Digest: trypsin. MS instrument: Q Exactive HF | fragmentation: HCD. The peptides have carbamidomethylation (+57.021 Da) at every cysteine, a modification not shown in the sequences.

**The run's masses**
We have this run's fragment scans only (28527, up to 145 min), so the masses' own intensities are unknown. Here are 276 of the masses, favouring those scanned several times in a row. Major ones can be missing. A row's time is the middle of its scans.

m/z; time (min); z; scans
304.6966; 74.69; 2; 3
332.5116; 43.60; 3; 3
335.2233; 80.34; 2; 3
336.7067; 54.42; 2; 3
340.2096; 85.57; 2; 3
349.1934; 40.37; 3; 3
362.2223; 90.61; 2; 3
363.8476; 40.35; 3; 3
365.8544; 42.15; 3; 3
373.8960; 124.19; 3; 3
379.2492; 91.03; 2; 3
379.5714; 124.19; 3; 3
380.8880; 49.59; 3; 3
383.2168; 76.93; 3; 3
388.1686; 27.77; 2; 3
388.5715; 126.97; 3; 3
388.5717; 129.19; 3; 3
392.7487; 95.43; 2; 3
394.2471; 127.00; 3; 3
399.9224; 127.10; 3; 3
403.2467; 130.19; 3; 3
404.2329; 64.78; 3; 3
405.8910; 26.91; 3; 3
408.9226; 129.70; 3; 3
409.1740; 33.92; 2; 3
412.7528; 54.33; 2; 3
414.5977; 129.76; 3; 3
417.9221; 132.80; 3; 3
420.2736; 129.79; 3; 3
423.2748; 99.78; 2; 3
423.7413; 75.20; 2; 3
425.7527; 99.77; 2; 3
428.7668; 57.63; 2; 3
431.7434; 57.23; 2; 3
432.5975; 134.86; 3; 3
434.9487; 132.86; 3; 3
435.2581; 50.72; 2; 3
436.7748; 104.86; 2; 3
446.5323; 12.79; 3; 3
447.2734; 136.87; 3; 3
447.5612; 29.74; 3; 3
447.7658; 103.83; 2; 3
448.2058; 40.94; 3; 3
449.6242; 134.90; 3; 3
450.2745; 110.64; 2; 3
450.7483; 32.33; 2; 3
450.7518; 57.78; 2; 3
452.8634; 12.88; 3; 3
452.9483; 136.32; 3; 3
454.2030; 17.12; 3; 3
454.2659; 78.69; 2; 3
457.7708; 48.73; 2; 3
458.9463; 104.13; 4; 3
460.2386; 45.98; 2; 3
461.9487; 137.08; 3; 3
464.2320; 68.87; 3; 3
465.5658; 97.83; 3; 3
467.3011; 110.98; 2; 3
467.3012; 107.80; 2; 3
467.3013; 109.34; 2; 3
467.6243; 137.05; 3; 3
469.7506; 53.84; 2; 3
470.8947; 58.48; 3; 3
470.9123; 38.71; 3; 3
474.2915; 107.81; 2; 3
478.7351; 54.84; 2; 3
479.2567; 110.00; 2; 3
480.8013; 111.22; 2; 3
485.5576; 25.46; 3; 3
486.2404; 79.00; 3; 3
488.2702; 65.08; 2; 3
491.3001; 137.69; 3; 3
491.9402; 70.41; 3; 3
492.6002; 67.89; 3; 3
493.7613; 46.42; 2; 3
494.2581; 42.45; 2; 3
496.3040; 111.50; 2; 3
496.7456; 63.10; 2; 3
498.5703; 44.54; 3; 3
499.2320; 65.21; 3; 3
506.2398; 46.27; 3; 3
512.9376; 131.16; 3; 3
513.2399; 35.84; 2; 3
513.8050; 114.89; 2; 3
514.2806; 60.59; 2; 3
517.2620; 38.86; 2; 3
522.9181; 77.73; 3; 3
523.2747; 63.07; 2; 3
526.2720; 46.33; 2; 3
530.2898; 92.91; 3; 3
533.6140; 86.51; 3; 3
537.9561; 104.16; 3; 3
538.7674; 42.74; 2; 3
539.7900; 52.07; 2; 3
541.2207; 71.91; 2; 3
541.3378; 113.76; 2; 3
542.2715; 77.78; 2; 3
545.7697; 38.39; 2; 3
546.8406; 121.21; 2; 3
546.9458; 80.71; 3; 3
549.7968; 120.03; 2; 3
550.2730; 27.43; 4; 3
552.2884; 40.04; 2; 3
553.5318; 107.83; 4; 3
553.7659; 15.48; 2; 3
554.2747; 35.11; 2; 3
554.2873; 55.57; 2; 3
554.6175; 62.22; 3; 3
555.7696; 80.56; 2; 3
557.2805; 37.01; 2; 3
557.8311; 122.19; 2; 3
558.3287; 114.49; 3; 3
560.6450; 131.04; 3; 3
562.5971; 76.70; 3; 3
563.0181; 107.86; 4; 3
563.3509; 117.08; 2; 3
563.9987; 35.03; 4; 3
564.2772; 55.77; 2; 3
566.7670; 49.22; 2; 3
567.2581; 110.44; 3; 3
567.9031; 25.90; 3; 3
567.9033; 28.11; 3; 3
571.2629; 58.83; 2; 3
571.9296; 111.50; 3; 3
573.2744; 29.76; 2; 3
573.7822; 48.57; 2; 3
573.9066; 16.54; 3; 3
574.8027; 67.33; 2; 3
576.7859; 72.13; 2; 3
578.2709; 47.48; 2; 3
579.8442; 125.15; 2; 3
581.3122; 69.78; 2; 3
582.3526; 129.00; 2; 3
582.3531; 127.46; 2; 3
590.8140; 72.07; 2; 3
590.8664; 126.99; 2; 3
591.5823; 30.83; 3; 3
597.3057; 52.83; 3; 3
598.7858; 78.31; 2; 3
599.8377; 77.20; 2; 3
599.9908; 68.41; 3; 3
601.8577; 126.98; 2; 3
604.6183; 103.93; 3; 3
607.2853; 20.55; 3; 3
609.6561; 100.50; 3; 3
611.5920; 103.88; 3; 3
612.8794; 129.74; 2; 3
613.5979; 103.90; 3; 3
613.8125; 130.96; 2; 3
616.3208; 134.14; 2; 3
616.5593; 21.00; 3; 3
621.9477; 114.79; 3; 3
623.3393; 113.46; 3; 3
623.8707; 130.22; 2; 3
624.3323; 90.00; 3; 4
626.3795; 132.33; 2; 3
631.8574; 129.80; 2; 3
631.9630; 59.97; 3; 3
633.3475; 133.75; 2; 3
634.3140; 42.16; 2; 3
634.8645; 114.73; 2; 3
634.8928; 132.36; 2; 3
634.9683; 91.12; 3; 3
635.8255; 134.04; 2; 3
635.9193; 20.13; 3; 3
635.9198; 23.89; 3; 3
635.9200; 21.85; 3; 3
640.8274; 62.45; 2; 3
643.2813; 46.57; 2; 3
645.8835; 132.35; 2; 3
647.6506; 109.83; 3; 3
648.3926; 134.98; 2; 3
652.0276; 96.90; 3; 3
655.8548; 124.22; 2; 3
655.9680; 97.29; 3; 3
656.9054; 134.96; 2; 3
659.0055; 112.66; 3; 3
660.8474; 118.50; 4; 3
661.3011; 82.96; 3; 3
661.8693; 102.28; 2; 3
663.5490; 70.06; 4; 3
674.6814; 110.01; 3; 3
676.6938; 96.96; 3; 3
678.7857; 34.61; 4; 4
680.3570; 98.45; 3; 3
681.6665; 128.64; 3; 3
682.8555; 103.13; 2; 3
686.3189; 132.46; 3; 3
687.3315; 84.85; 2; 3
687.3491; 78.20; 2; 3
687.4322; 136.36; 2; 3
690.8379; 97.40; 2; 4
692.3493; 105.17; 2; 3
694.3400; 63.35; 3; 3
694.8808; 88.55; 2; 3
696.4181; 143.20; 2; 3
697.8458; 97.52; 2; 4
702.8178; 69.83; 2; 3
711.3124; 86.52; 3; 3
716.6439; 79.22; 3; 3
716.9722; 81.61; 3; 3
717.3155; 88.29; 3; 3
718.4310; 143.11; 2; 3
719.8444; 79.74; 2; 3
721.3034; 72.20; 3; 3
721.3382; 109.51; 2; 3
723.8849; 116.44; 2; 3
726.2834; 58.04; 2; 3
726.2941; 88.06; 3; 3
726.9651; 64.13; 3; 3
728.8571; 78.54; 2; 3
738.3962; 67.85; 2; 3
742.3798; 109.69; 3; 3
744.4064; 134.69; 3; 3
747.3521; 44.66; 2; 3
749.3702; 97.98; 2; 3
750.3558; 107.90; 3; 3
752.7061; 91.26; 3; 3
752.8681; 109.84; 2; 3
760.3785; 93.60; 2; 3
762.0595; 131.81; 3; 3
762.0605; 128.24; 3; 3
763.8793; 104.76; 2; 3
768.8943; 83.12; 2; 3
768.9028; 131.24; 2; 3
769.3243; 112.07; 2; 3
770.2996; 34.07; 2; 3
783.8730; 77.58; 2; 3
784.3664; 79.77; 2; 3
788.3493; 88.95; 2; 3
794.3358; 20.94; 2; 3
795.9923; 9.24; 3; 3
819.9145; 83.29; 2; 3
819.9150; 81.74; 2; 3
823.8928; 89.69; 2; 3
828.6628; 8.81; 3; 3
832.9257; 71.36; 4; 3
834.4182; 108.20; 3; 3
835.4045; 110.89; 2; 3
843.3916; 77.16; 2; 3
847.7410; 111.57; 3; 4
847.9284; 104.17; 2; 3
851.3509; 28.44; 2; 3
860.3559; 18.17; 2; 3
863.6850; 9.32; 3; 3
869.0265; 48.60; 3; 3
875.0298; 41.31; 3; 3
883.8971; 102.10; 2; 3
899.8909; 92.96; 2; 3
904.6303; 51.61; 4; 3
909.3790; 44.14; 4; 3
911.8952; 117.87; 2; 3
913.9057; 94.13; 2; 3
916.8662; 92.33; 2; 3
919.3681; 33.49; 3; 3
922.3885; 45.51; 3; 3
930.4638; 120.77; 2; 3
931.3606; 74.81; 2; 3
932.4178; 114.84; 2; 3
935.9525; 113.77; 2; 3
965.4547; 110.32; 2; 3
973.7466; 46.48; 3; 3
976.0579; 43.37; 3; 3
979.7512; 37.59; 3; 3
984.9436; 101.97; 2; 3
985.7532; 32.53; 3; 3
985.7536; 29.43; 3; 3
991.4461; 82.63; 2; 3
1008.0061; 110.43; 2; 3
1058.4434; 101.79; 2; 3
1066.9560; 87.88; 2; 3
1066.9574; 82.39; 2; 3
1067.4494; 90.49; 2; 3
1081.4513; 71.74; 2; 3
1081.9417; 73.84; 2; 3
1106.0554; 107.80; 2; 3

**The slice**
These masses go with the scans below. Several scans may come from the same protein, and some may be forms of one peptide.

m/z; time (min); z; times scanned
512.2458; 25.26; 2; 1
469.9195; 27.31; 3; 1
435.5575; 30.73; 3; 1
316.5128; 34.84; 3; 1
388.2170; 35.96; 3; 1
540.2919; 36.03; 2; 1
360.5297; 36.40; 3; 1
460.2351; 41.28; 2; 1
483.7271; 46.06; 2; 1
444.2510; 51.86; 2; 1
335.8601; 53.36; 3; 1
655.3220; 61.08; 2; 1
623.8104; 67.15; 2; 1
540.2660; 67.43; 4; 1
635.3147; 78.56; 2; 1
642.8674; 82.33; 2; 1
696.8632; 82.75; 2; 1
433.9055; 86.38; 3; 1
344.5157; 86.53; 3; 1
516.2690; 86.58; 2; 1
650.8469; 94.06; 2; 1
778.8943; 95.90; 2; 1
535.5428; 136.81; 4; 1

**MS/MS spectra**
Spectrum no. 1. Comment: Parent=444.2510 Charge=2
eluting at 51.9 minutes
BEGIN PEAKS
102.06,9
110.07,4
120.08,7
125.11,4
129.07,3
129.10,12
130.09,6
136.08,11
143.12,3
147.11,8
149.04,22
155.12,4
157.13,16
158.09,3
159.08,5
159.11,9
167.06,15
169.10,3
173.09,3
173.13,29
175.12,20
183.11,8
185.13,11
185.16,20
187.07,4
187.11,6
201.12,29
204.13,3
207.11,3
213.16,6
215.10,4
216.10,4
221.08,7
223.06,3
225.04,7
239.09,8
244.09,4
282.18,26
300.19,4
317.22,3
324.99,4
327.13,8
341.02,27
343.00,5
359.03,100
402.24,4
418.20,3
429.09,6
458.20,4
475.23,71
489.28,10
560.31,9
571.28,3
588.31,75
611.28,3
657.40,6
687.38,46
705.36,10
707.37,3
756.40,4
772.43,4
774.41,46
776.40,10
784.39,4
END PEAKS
Possible sequences:
* LSVLGNER (99%)
Peak assignments: imm E (102.06), y1-NH3 (158.09), internal-SV-CO (159.11), internal-SV-H2O (169.10), a2 (173.13), y1 (175.12), b2-H2O (183.11), internal-VL-CO (185.16), internal-SV (187.11), b2 (201.12), internal-VL (213.16), internal-NE-CO (216.10), internal-NE (244.09), b3-H2O (282.18), b3 (300.19), y3 (418.20), y4-NH3 (458.20), y4 (475.23), y5-NH3 (571.28), y5 (588.31), y6 (687.38), y7-H2O (756.40), y7 (774.41)

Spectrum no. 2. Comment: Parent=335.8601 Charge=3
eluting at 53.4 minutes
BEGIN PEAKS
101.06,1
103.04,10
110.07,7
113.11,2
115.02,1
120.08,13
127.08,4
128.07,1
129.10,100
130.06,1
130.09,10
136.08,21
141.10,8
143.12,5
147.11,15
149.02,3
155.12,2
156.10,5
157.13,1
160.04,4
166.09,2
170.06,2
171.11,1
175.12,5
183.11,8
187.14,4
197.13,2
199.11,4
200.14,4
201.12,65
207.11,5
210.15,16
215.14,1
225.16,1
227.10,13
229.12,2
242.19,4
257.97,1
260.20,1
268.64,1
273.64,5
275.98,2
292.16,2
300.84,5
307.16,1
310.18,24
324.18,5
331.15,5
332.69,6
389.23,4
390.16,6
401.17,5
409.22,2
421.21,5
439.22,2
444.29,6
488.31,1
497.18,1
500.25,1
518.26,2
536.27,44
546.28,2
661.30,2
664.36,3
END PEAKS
Possible sequences:
* DLLKPEYK (99%)
Peak assignments: y1-H2O (129.10), y1-NH3 (130.09), imm Y (136.08), y1 (147.11), internal-PE-CO (199.11), a2 (201.12), internal-PE (227.10), b2 (229.12), internal-LK (242.19), y4 2+ (268.64), y2-H2O (292.16), y2 (310.18), y5-NH3 2+ (324.18), y5 2+ (332.69), y6 2+ (389.23), internal-PEY (390.16), y3-H2O (421.21), y3 (439.22), y4-H2O (518.26), y4 (536.27), y5 (664.36)

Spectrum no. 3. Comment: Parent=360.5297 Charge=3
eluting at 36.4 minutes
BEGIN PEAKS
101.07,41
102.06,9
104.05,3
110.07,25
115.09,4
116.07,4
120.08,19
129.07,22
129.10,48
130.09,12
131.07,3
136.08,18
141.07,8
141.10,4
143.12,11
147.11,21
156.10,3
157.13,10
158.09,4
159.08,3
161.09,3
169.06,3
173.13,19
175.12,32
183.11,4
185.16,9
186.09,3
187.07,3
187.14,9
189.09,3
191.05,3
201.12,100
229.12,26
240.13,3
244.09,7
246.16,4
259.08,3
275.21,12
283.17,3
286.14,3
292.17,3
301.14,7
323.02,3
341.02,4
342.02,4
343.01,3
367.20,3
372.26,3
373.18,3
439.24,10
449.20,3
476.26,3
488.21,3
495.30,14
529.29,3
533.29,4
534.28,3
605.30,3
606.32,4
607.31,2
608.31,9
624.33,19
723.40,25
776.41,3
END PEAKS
Possible sequences:
* GADIVEGYKK (99%)
Peak assignments: a2 (101.07), imm E (102.06), b2 (129.07), y1-H2O (129.10), y1-NH3 (130.09), imm Y (136.08), y1 (147.11), b3 (244.09), y2 (275.21), internal-VEG (286.14), internal-VEGY (449.20), y8 2+ (476.26), y4 (495.30), y5-H2O (606.32), y5-NH3 (607.31), y5 (624.33), y6 (723.40)

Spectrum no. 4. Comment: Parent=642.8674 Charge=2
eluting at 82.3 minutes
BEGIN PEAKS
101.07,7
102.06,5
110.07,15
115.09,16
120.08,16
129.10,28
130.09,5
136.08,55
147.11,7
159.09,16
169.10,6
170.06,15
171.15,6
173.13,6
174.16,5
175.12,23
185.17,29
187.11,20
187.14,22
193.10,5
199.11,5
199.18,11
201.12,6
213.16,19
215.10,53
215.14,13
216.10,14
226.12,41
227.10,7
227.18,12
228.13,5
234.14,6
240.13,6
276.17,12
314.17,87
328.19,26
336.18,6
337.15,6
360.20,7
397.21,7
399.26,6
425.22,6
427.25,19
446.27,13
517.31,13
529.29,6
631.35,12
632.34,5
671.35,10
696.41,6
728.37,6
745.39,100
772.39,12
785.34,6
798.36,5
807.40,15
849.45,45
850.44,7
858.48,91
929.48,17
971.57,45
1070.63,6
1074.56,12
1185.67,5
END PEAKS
Possible sequences:
* VDVLINNAGITR (99%)
Peak assignments: y1 (175.12), internal-VL-CO (185.17), a2 (187.11), internal-IT-CO (187.14), internal-LI-CO (199.18), internal-VL (213.16), b2 (215.10), internal-IT (215.14), internal-LI (227.18), internal-IN (228.13), y2 (276.17), b3 (314.17), internal-DVL (328.19), a4 (399.26), b4 (427.25), y4 (446.27), y5 (517.31), y6 (631.35), y7-NH3 (728.37), y7 (745.39), y8 (858.48), y9 (971.57), y10 (1070.63), y11 (1185.67)

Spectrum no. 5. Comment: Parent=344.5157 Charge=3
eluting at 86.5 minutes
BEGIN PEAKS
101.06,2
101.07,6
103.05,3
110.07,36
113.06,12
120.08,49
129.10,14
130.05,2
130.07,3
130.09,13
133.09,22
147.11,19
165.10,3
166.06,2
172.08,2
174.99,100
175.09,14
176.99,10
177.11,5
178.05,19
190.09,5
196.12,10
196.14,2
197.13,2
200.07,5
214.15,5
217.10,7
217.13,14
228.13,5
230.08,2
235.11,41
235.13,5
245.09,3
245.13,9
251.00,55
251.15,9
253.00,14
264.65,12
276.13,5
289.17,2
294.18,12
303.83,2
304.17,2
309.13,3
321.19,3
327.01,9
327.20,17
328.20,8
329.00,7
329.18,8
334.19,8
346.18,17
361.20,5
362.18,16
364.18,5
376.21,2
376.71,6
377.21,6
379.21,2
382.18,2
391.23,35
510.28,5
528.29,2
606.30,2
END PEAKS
Possible sequences:
* DFQLHPFK (98%)
Peak assignments: imm Q (101.07), imm H (110.07), imm F (120.08), y1-H2O (129.10), y1-NH3 (130.09), y1 (147.11), y3 2+ (196.12), a2 (235.11), b2-H2O (245.09), y4 2+ (264.65), y2 (294.18), y5 2+ (321.19), y6-NH3 2+ (376.71), internal-QLH (379.21), y3 (391.23), y4-H2O (510.28), y4 (528.29)

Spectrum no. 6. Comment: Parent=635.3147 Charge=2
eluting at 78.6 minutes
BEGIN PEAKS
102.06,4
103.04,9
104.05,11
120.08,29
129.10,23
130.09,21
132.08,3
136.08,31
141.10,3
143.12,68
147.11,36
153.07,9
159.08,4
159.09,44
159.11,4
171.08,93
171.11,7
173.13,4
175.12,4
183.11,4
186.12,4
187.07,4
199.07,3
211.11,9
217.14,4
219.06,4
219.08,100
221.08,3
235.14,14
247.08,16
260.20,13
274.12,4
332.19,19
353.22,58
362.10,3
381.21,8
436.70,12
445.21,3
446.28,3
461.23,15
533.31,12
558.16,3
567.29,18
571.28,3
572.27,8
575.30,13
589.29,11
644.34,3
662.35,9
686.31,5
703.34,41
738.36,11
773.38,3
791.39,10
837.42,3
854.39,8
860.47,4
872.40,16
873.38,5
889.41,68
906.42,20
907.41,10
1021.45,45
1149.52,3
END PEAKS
Possible sequences:
* (pyro)-QVGIWNQEGQK (99%)
Peak assignments: imm E (102.06), y1-H2O (129.10), y1-NH3 (130.09), y1 (147.11), imm W (159.09), a2 (183.11), b2 (211.11), y3 (332.19), a4 (353.22), b4 (381.21), y7-NH3 2+ (436.70), y7 2+ (445.21), y4 (461.23), b5 (567.29), y5-H2O (571.28), y5-NH3 (572.27), y5 (589.29), y6-NH3 (686.31), y6 (703.34), b7-H2O (791.39), y7-NH3 (872.40), y7 (889.41)

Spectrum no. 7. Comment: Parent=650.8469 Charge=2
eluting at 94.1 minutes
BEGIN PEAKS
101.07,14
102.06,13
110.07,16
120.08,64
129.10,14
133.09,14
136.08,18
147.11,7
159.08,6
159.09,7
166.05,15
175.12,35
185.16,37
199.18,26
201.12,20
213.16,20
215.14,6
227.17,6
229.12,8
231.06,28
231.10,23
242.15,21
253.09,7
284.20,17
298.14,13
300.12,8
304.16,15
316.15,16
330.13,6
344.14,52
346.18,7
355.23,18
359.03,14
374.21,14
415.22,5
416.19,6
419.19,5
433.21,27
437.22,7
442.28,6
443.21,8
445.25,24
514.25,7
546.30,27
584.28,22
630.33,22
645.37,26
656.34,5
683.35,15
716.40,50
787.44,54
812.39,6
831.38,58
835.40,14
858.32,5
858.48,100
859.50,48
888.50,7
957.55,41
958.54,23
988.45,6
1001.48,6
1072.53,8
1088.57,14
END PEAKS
Possible sequences:
* N(deam)DIVAAAVLSGNR (98%)
Peak assignments: y1 (175.12), b2 (231.06), internal-VAA (242.15), internal-IVA (284.20), a3 (316.15), b3 (344.14), y3 (346.18), internal-IVAA (355.23), a4 (415.22), y4-NH3 (416.19), y4 (433.21), b4 (443.21), b5 (514.25), y5 (546.30), y6 (645.37), y7 (716.40), y8 (787.44), y9 (858.48), y10 (957.55)

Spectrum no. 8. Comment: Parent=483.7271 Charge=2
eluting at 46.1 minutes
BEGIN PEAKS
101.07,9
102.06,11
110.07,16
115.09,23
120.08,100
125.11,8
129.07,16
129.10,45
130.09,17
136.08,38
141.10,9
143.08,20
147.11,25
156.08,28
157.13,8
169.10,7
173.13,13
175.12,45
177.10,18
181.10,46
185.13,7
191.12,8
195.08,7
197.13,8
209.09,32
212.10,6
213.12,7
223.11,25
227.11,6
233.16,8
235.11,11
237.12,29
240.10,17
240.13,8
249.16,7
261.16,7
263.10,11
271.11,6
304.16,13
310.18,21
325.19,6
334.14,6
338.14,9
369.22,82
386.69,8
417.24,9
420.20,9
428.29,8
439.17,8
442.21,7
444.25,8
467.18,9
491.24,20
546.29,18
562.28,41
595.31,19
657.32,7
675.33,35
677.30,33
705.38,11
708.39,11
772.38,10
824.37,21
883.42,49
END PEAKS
Possible sequences:
* AAFDAAMNR (99%)
Peak assignments: a2 (115.09), imm F (120.08), b2 (143.08), y1 (175.12), internal-AFD (334.14), y3 (420.20), y4 (491.24), y5 (562.28), y6 (677.30), y7 (824.37)

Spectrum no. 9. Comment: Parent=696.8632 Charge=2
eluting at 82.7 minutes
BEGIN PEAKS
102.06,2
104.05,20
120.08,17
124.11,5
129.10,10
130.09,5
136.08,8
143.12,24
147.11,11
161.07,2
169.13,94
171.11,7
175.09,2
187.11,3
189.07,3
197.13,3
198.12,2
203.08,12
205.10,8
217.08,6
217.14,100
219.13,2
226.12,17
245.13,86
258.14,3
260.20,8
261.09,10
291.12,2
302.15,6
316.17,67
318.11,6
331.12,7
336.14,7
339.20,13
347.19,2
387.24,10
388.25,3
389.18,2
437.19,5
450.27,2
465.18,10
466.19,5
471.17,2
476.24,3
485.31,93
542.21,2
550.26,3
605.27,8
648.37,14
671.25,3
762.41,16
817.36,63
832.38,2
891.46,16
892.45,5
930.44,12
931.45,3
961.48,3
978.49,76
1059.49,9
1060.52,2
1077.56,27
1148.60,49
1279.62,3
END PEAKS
Possible sequences:
* LMAVSENYPQLK (99%)
Peak assignments: imm E (102.06), imm M (104.05), y1-H2O (129.10), y1-NH3 (130.09), imm Y (136.08), internal-AV-CO (143.12), y1 (147.11), internal-AV (171.11), internal-MA-CO (175.09), internal-VS (187.11), internal-PQ-CO (198.12), internal-MA (203.08), internal-SE (217.08), a2 (217.14), internal-PQ (226.12), b2 (245.13), internal-AVS (258.14), y2 (260.20), internal-MAV (302.15), b3 (316.17), internal-SEN (331.12), internal-PQL (339.20), y4 (485.31), y5 (648.37), y6 (762.41), y7 (891.46), y8 (978.49), y9 (1077.56), y10 (1148.60), y11 (1279.62)

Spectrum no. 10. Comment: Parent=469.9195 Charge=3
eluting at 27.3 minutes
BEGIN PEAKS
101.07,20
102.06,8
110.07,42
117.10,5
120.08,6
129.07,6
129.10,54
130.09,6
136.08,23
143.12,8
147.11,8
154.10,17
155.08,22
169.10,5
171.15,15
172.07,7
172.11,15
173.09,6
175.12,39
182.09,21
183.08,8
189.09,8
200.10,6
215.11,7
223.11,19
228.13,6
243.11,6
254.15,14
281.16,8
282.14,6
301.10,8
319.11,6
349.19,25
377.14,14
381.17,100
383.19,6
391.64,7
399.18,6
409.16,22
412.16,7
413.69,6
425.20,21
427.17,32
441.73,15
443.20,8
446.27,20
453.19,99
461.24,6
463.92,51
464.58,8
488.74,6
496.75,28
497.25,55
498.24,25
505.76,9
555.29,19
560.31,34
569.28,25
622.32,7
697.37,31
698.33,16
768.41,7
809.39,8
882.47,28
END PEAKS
Possible sequences:
* QAVVQNAHNSALR (99%)
Peak assignments: a1 (101.07), imm H (110.07), a2 (172.11), y1 (175.12), b2-H2O (182.09), b2-NH3 (183.08), b2 (200.10), internal-QN-CO (215.11), internal-VQ (228.13), internal-QN (243.11), b3-H2O (281.16), b3-NH3 (282.14), y6 2+ (349.19), y8 2+ (441.73), y4 (446.27), p-H2O 3+ (463.92), y9-H2O 2+ (496.75), y9-NH3 2+ (497.25), y9 2+ (505.76), y10 2+ (555.29), y5 (560.31), b6-H2O (622.32), y6 (697.37), y7 (768.41), y8 (882.47)

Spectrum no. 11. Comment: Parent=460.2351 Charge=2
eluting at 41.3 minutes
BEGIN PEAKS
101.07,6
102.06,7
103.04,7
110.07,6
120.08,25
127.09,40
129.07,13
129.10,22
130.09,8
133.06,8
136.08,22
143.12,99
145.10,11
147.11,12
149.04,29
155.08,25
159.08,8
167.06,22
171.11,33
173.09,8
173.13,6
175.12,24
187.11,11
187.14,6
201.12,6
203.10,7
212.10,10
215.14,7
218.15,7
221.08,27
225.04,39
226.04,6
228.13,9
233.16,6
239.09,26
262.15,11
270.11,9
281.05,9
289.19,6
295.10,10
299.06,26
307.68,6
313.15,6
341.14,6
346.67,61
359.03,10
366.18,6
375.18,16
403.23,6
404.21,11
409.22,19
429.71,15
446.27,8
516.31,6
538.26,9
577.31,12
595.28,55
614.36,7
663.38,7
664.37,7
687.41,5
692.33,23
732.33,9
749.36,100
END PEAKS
Possible sequences:
* AVGPGEFSR (99%)
Peak assignments: imm E (102.06), imm F (120.08), internal-GP-CO (127.09), a2 (143.12), internal-GP (155.08), b2 (171.11), y1 (175.12), internal-GPG (212.10), b3 (228.13), y2 (262.15), internal-GPGE (341.14), y6 2+ (346.67), y7-H2O 2+ (366.18), y7 2+ (375.18), y3 (409.22), y4 (538.26), y5 (595.28), y6 (692.33), y7-NH3 (732.33), y7 (749.36)

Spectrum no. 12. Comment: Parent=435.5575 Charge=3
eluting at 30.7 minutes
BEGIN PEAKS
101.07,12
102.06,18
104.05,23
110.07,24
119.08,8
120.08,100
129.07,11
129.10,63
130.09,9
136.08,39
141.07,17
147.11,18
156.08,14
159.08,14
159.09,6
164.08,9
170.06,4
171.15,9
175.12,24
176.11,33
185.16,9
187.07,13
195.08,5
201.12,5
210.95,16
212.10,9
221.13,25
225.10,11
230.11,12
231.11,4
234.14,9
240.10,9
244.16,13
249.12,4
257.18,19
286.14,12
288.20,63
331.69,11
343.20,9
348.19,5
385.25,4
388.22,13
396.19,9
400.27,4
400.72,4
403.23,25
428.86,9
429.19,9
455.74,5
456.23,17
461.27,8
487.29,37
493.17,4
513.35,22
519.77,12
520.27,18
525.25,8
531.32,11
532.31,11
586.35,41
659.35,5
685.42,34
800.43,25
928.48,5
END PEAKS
Possible sequences:
* FTQQDGDLRPK (99%)
Peak assignments: imm Q (101.07), imm F (120.08), y1-H2O (129.10), y1-NH3 (130.09), y1 (147.11), a2 (221.13), b2-H2O (231.11), y2 (244.16), b2 (249.12), y4 2+ (257.18), internal-GDL (286.14), y6 2+ (343.20), y3 (400.27), y7 2+ (400.72), y8-H2O 2+ (455.74), y8-NH3 2+ (456.23), y4 (513.35), y9-H2O 2+ (519.77), y9-NH3 2+ (520.27), y7 (800.43), y8 (928.48)

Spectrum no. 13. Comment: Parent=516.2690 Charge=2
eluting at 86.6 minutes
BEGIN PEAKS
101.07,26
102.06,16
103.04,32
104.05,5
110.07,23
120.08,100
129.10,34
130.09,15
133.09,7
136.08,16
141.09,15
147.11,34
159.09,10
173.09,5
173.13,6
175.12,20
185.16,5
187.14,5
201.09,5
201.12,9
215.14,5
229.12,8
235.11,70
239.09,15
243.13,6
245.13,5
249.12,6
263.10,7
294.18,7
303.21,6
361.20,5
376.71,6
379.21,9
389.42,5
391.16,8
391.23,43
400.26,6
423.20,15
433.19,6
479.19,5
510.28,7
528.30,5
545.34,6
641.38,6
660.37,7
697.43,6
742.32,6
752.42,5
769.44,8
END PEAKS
Same neutral mass as scan 5, at another charge and at about the same time. The peaks in common include scan 5's y1, y2, y3 and y4.
Possible sequences:
* DFQLHPFK (99%)
Peak assignments: imm Q (101.07), imm H (110.07), imm F (120.08), y1-H2O (129.10), y1-NH3 (130.09), y1 (147.11), a2 (235.11), internal-PF (245.13), b2 (263.10), y2 (294.18), y6-NH3 2+ (376.71), internal-QLH (379.21), b3 (391.16), y3 (391.23), y4-H2O (510.28), y4 (528.30), y5 (641.38), y6-NH3 (752.42), y6 (769.44)

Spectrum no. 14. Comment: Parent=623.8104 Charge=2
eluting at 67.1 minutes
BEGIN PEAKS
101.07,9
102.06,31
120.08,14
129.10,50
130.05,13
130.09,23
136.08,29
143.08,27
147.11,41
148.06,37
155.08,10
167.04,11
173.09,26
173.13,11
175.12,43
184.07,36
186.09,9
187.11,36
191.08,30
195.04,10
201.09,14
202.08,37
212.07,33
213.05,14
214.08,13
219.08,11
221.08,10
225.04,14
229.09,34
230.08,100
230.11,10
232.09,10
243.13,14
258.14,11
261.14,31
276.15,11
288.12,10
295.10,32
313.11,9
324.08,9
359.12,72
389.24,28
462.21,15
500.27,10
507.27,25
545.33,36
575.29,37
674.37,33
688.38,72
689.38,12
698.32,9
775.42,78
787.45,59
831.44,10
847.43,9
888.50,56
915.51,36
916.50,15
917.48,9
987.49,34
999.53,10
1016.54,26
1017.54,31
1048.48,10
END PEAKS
Possible sequences:
* NDELTEGVLEK (99%)
Peak assignments: imm E (102.06), y1-H2O (129.10), y1-NH3 (130.09), y1 (147.11), a2 (202.08), b2-H2O (212.07), b2-NH3 (213.05), b2 (230.08), y2-H2O (258.14), y2 (276.15), internal-TEG (288.12), b3 (359.12), y3 (389.24), y9-H2O 2+ (500.27), y5 (545.33), y6 (674.37), y7 (775.42), y8 (888.50), y9-H2O (999.53), y9 (1017.54)

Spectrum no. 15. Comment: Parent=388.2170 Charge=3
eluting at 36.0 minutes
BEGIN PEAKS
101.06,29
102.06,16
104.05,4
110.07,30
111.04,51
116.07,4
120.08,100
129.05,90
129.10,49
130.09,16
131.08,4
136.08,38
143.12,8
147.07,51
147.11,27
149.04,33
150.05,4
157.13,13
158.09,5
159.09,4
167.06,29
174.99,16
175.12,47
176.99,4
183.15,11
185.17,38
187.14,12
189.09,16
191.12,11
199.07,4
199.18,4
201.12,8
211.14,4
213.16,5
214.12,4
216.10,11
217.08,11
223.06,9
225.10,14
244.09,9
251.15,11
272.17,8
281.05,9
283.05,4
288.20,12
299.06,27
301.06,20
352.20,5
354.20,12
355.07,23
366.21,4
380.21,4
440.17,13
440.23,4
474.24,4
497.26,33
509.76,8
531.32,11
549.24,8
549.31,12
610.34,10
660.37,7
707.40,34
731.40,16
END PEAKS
Possible sequences:
* IVNEPLGGAHR (85%)
Peak assignments: imm E (102.06), imm H (110.07), y1-NH3 (158.09), y1 (175.12), a2 (185.17), b2 (213.16), y7 2+ (354.20), y4 (440.23), y5 (497.26), y6 (610.34), y7 (707.40)

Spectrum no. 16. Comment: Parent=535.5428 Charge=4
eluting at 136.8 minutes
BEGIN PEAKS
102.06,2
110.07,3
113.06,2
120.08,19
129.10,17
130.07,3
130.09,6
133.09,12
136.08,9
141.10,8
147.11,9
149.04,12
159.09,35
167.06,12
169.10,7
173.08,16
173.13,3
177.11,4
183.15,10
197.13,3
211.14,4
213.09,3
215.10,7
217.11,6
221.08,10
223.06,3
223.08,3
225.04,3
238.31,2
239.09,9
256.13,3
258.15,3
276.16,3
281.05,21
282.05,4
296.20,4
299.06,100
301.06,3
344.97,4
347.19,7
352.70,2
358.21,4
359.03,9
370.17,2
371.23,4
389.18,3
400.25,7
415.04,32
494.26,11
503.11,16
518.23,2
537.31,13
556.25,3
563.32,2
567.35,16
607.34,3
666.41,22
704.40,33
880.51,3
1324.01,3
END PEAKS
Possible sequences:
* KLEPVVVDPASNWPLFAEK (99%)
Peak assignments: imm E (102.06), imm F (120.08), y1-H2O (129.10), y1-NH3 (130.09), y1 (147.11), imm W (159.09), b3-H2O 2+ (177.11), internal-PAS (256.13), y2-H2O (258.15), y2 (276.16), internal-PVV (296.20), y3 (347.19), y6 2+ (352.70), internal-PASN (370.17), b3 (371.23), y4 (494.26), internal-PASNW (556.25), b5 (567.35), y5 (607.34), b6 (666.41), y6 (704.40), b8 (880.51)

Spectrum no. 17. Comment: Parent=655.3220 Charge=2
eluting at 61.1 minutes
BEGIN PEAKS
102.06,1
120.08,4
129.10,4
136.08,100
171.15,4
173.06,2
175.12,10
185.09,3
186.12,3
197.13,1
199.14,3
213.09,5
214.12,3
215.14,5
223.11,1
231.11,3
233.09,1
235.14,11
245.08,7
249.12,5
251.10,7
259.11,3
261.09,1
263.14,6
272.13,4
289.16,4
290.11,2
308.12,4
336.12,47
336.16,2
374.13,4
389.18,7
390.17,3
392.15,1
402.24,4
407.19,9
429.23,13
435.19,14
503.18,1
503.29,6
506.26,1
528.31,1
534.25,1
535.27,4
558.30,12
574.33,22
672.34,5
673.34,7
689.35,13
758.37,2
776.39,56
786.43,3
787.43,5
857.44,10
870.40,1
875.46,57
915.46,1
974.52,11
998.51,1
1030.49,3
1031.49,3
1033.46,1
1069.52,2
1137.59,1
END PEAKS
Possible sequences:
* GDYVVSDATLNR (99%)
Peak assignments: imm Y (136.08), internal-VV-CO (171.15), b2 (173.06), y1 (175.12), internal-TL-H2O (197.13), internal-VV (199.14), internal-TL (215.14), internal-YV-CO (235.14), internal-YV (263.14), y2 (289.16), a3 (308.12), b3 (336.12), y3 (402.24), a4 (407.19), y8-H2O 2+ (429.23), b4 (435.19), y4 (503.29), a5 (506.26), b5 (534.25), y5 (574.33), y6 (689.35), y7-H2O (758.37), y7 (776.39), y8-H2O (857.44), y8 (875.46), y9 (974.52), y10 (1137.59)

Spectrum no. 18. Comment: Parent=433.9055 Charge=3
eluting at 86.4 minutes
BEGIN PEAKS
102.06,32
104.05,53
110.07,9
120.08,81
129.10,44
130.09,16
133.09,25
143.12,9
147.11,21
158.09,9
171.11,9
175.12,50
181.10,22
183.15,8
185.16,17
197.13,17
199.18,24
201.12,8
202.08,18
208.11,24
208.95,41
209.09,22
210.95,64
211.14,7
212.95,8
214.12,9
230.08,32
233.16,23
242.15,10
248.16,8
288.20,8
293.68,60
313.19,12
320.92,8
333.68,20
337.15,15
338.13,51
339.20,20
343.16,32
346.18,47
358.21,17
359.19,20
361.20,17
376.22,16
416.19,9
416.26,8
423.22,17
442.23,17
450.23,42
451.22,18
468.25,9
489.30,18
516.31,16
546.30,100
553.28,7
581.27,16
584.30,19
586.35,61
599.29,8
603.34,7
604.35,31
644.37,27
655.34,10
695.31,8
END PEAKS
Relative to scan 7, this peptide measures about 0.98 Da lighter. Recurring here: scan 7's y1, y3 and y5. Moved by the same mass: scan 7's b2 to 230.08, b3 to 343.16, b4 to 442.23.
Possible sequences:
* NDIVAAAVLSGNR (99%)
Peak assignments: y1-NH3 (158.09), y1 (175.12), a2 (202.08), y4-H2O 2+ (208.11), internal-AAA (214.12), b2 (230.08), internal-VAA (242.15), b3 (343.16), y3 (346.18), y4-NH3 (416.19), b4 (442.23), y5 (546.30), b6 (584.30), b7 (655.34)

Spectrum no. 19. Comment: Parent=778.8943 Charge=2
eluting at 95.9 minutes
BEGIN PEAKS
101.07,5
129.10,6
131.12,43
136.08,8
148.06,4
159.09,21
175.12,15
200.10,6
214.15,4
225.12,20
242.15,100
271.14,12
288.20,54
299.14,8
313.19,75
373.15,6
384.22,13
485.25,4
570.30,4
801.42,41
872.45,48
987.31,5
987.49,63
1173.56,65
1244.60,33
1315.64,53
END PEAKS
Possible sequences:
* LQAAWDAGNLNDIR (99%)
Peak assignments: imm Q (101.07), imm W (159.09), y1 (175.12), internal-QA (200.10), a2 (214.15), b2-NH3 (225.12), b2 (242.15), internal-QAA (271.14), y2 (288.20), b3 (313.19), internal-AWD (373.15), b4 (384.22), b5 (570.30), y7 (801.42), y8 (872.45), y9 (987.49), y10 (1173.56), y11 (1244.60), y12 (1315.64)

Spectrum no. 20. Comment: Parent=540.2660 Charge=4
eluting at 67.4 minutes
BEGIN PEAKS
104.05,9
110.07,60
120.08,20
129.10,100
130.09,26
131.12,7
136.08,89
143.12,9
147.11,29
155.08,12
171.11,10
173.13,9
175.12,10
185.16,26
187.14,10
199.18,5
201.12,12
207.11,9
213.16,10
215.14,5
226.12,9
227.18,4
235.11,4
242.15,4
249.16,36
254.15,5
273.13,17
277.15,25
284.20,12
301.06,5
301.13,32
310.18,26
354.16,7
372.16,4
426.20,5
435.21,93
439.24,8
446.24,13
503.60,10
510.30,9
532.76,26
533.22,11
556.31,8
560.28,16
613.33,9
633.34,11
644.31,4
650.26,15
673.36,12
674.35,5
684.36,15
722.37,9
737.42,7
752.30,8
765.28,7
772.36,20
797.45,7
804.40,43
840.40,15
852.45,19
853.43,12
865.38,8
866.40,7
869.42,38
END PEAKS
Possible sequences:
* HYAYDDKGDLKDGGITVYK (99%)
Peak assignments: imm H (110.07), y1-H2O (129.10), y1-NH3 (130.09), imm Y (136.08), y1 (147.11), a2 (273.13), b2 (301.13), y2 (310.18), b3-H2O (354.16), b3 (372.16), y14 3+ (503.60), y4 (510.30), b9 2+ (533.22), y12 2+ (633.34), b5 (650.26), y7 (737.42), b6 (765.28), y8 (852.45), b16-H2O 2+ (866.40)

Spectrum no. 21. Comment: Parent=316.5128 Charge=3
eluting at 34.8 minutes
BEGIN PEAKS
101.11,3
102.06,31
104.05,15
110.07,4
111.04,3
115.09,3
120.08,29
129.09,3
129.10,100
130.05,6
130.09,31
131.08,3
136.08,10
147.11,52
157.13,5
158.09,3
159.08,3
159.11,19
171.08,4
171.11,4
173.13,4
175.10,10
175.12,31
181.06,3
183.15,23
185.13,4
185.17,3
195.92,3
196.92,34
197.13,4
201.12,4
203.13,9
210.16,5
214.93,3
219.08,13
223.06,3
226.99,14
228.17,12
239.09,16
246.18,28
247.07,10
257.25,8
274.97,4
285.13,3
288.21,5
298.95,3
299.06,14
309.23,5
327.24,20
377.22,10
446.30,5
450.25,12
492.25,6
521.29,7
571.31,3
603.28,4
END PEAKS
Possible sequences:
* KVVEDMVK (99%)
Peak assignments: a1 (101.11), imm E (102.06), imm M (104.05), y1-H2O (129.10), y1-NH3 (130.09), y1 (147.11), b2-H2O (210.16), b2 (228.17), y2 (246.18), b3-H2O (309.23), b3 (327.24), y3 (377.22), y4 (492.25), b5 (571.31), y5-H2O (603.28)

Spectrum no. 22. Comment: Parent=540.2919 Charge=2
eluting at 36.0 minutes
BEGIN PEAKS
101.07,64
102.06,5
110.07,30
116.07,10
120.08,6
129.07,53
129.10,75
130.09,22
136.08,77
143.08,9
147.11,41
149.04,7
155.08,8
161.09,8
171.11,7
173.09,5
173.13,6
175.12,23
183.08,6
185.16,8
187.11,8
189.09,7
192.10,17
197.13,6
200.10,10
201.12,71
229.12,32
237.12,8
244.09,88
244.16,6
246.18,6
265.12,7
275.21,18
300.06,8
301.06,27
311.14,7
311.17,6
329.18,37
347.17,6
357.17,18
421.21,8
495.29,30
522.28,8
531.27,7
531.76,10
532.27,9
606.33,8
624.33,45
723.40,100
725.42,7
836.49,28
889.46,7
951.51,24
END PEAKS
The same neutral mass as scan 3, in a different charge state and at about the same time. Recurring here: that scan's b2, b3, y1, y2, y4, y5 and y6.
Possible sequences:
* GADIVEGYKK (99%)
Peak assignments: a2 (101.07), imm E (102.06), b2 (129.07), y1-H2O (129.10), y1-NH3 (130.09), imm Y (136.08), y1 (147.11), internal-DI-CO (201.12), internal-DI (229.12), b3 (244.09), y2 (275.21), a4 (329.18), b4 (357.17), y4 (495.29), y5-H2O (606.33), y5 (624.33), y6 (723.40), y7 (836.49), y8 (951.51)

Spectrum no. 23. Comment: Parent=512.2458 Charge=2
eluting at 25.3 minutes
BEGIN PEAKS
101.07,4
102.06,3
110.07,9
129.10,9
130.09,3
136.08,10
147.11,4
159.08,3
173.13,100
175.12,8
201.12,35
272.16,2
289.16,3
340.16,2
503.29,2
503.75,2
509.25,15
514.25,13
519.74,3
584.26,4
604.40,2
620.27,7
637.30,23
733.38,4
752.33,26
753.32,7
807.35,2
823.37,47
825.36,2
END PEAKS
Possible sequences:
* SLADQGYNR (99%)
Peak assignments: imm Q (101.07), imm Y (136.08), a2 (173.13), y1 (175.12), b2 (201.12), b3 (272.16), y2 (289.16), y4 (509.25), y5-NH3 (620.27), y5 (637.30), y6 (752.33), y7 (823.37)

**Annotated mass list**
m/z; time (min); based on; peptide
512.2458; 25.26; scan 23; SLADQGYNR
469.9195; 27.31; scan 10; QAVVQNAHNSALR
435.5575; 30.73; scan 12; FTQQDGDLRPK
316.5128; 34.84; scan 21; KVVEDMVK
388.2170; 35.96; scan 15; IVNEPLGGAHR
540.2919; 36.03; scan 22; GADIVEGYKK
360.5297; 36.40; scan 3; GADIVEGYKK
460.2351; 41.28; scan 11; AVGPGEFSR
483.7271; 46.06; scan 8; AAFDAAMNR
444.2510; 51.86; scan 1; LSVLGNER
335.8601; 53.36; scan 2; DLLKPEYK
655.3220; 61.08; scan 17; GDYVVSDATLNR
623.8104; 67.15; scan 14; NDELTEGVLEK
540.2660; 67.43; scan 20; HYAYDDKGDLKDGGITVYK
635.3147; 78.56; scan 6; (pyro)-QVGIWNQEGQK
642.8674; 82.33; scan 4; VDVLINNAGITR
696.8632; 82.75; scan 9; LMAVSENYPQLK
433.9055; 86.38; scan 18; NDIVAAAVLSGNR
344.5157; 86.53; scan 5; DFQLHPFK
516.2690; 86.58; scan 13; DFQLHPFK
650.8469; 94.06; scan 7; N(deam)DIVAAAVLSGNR
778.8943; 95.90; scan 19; LQAAWDAGNLNDIR
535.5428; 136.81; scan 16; KLEPVVVDPASNWPLFAEK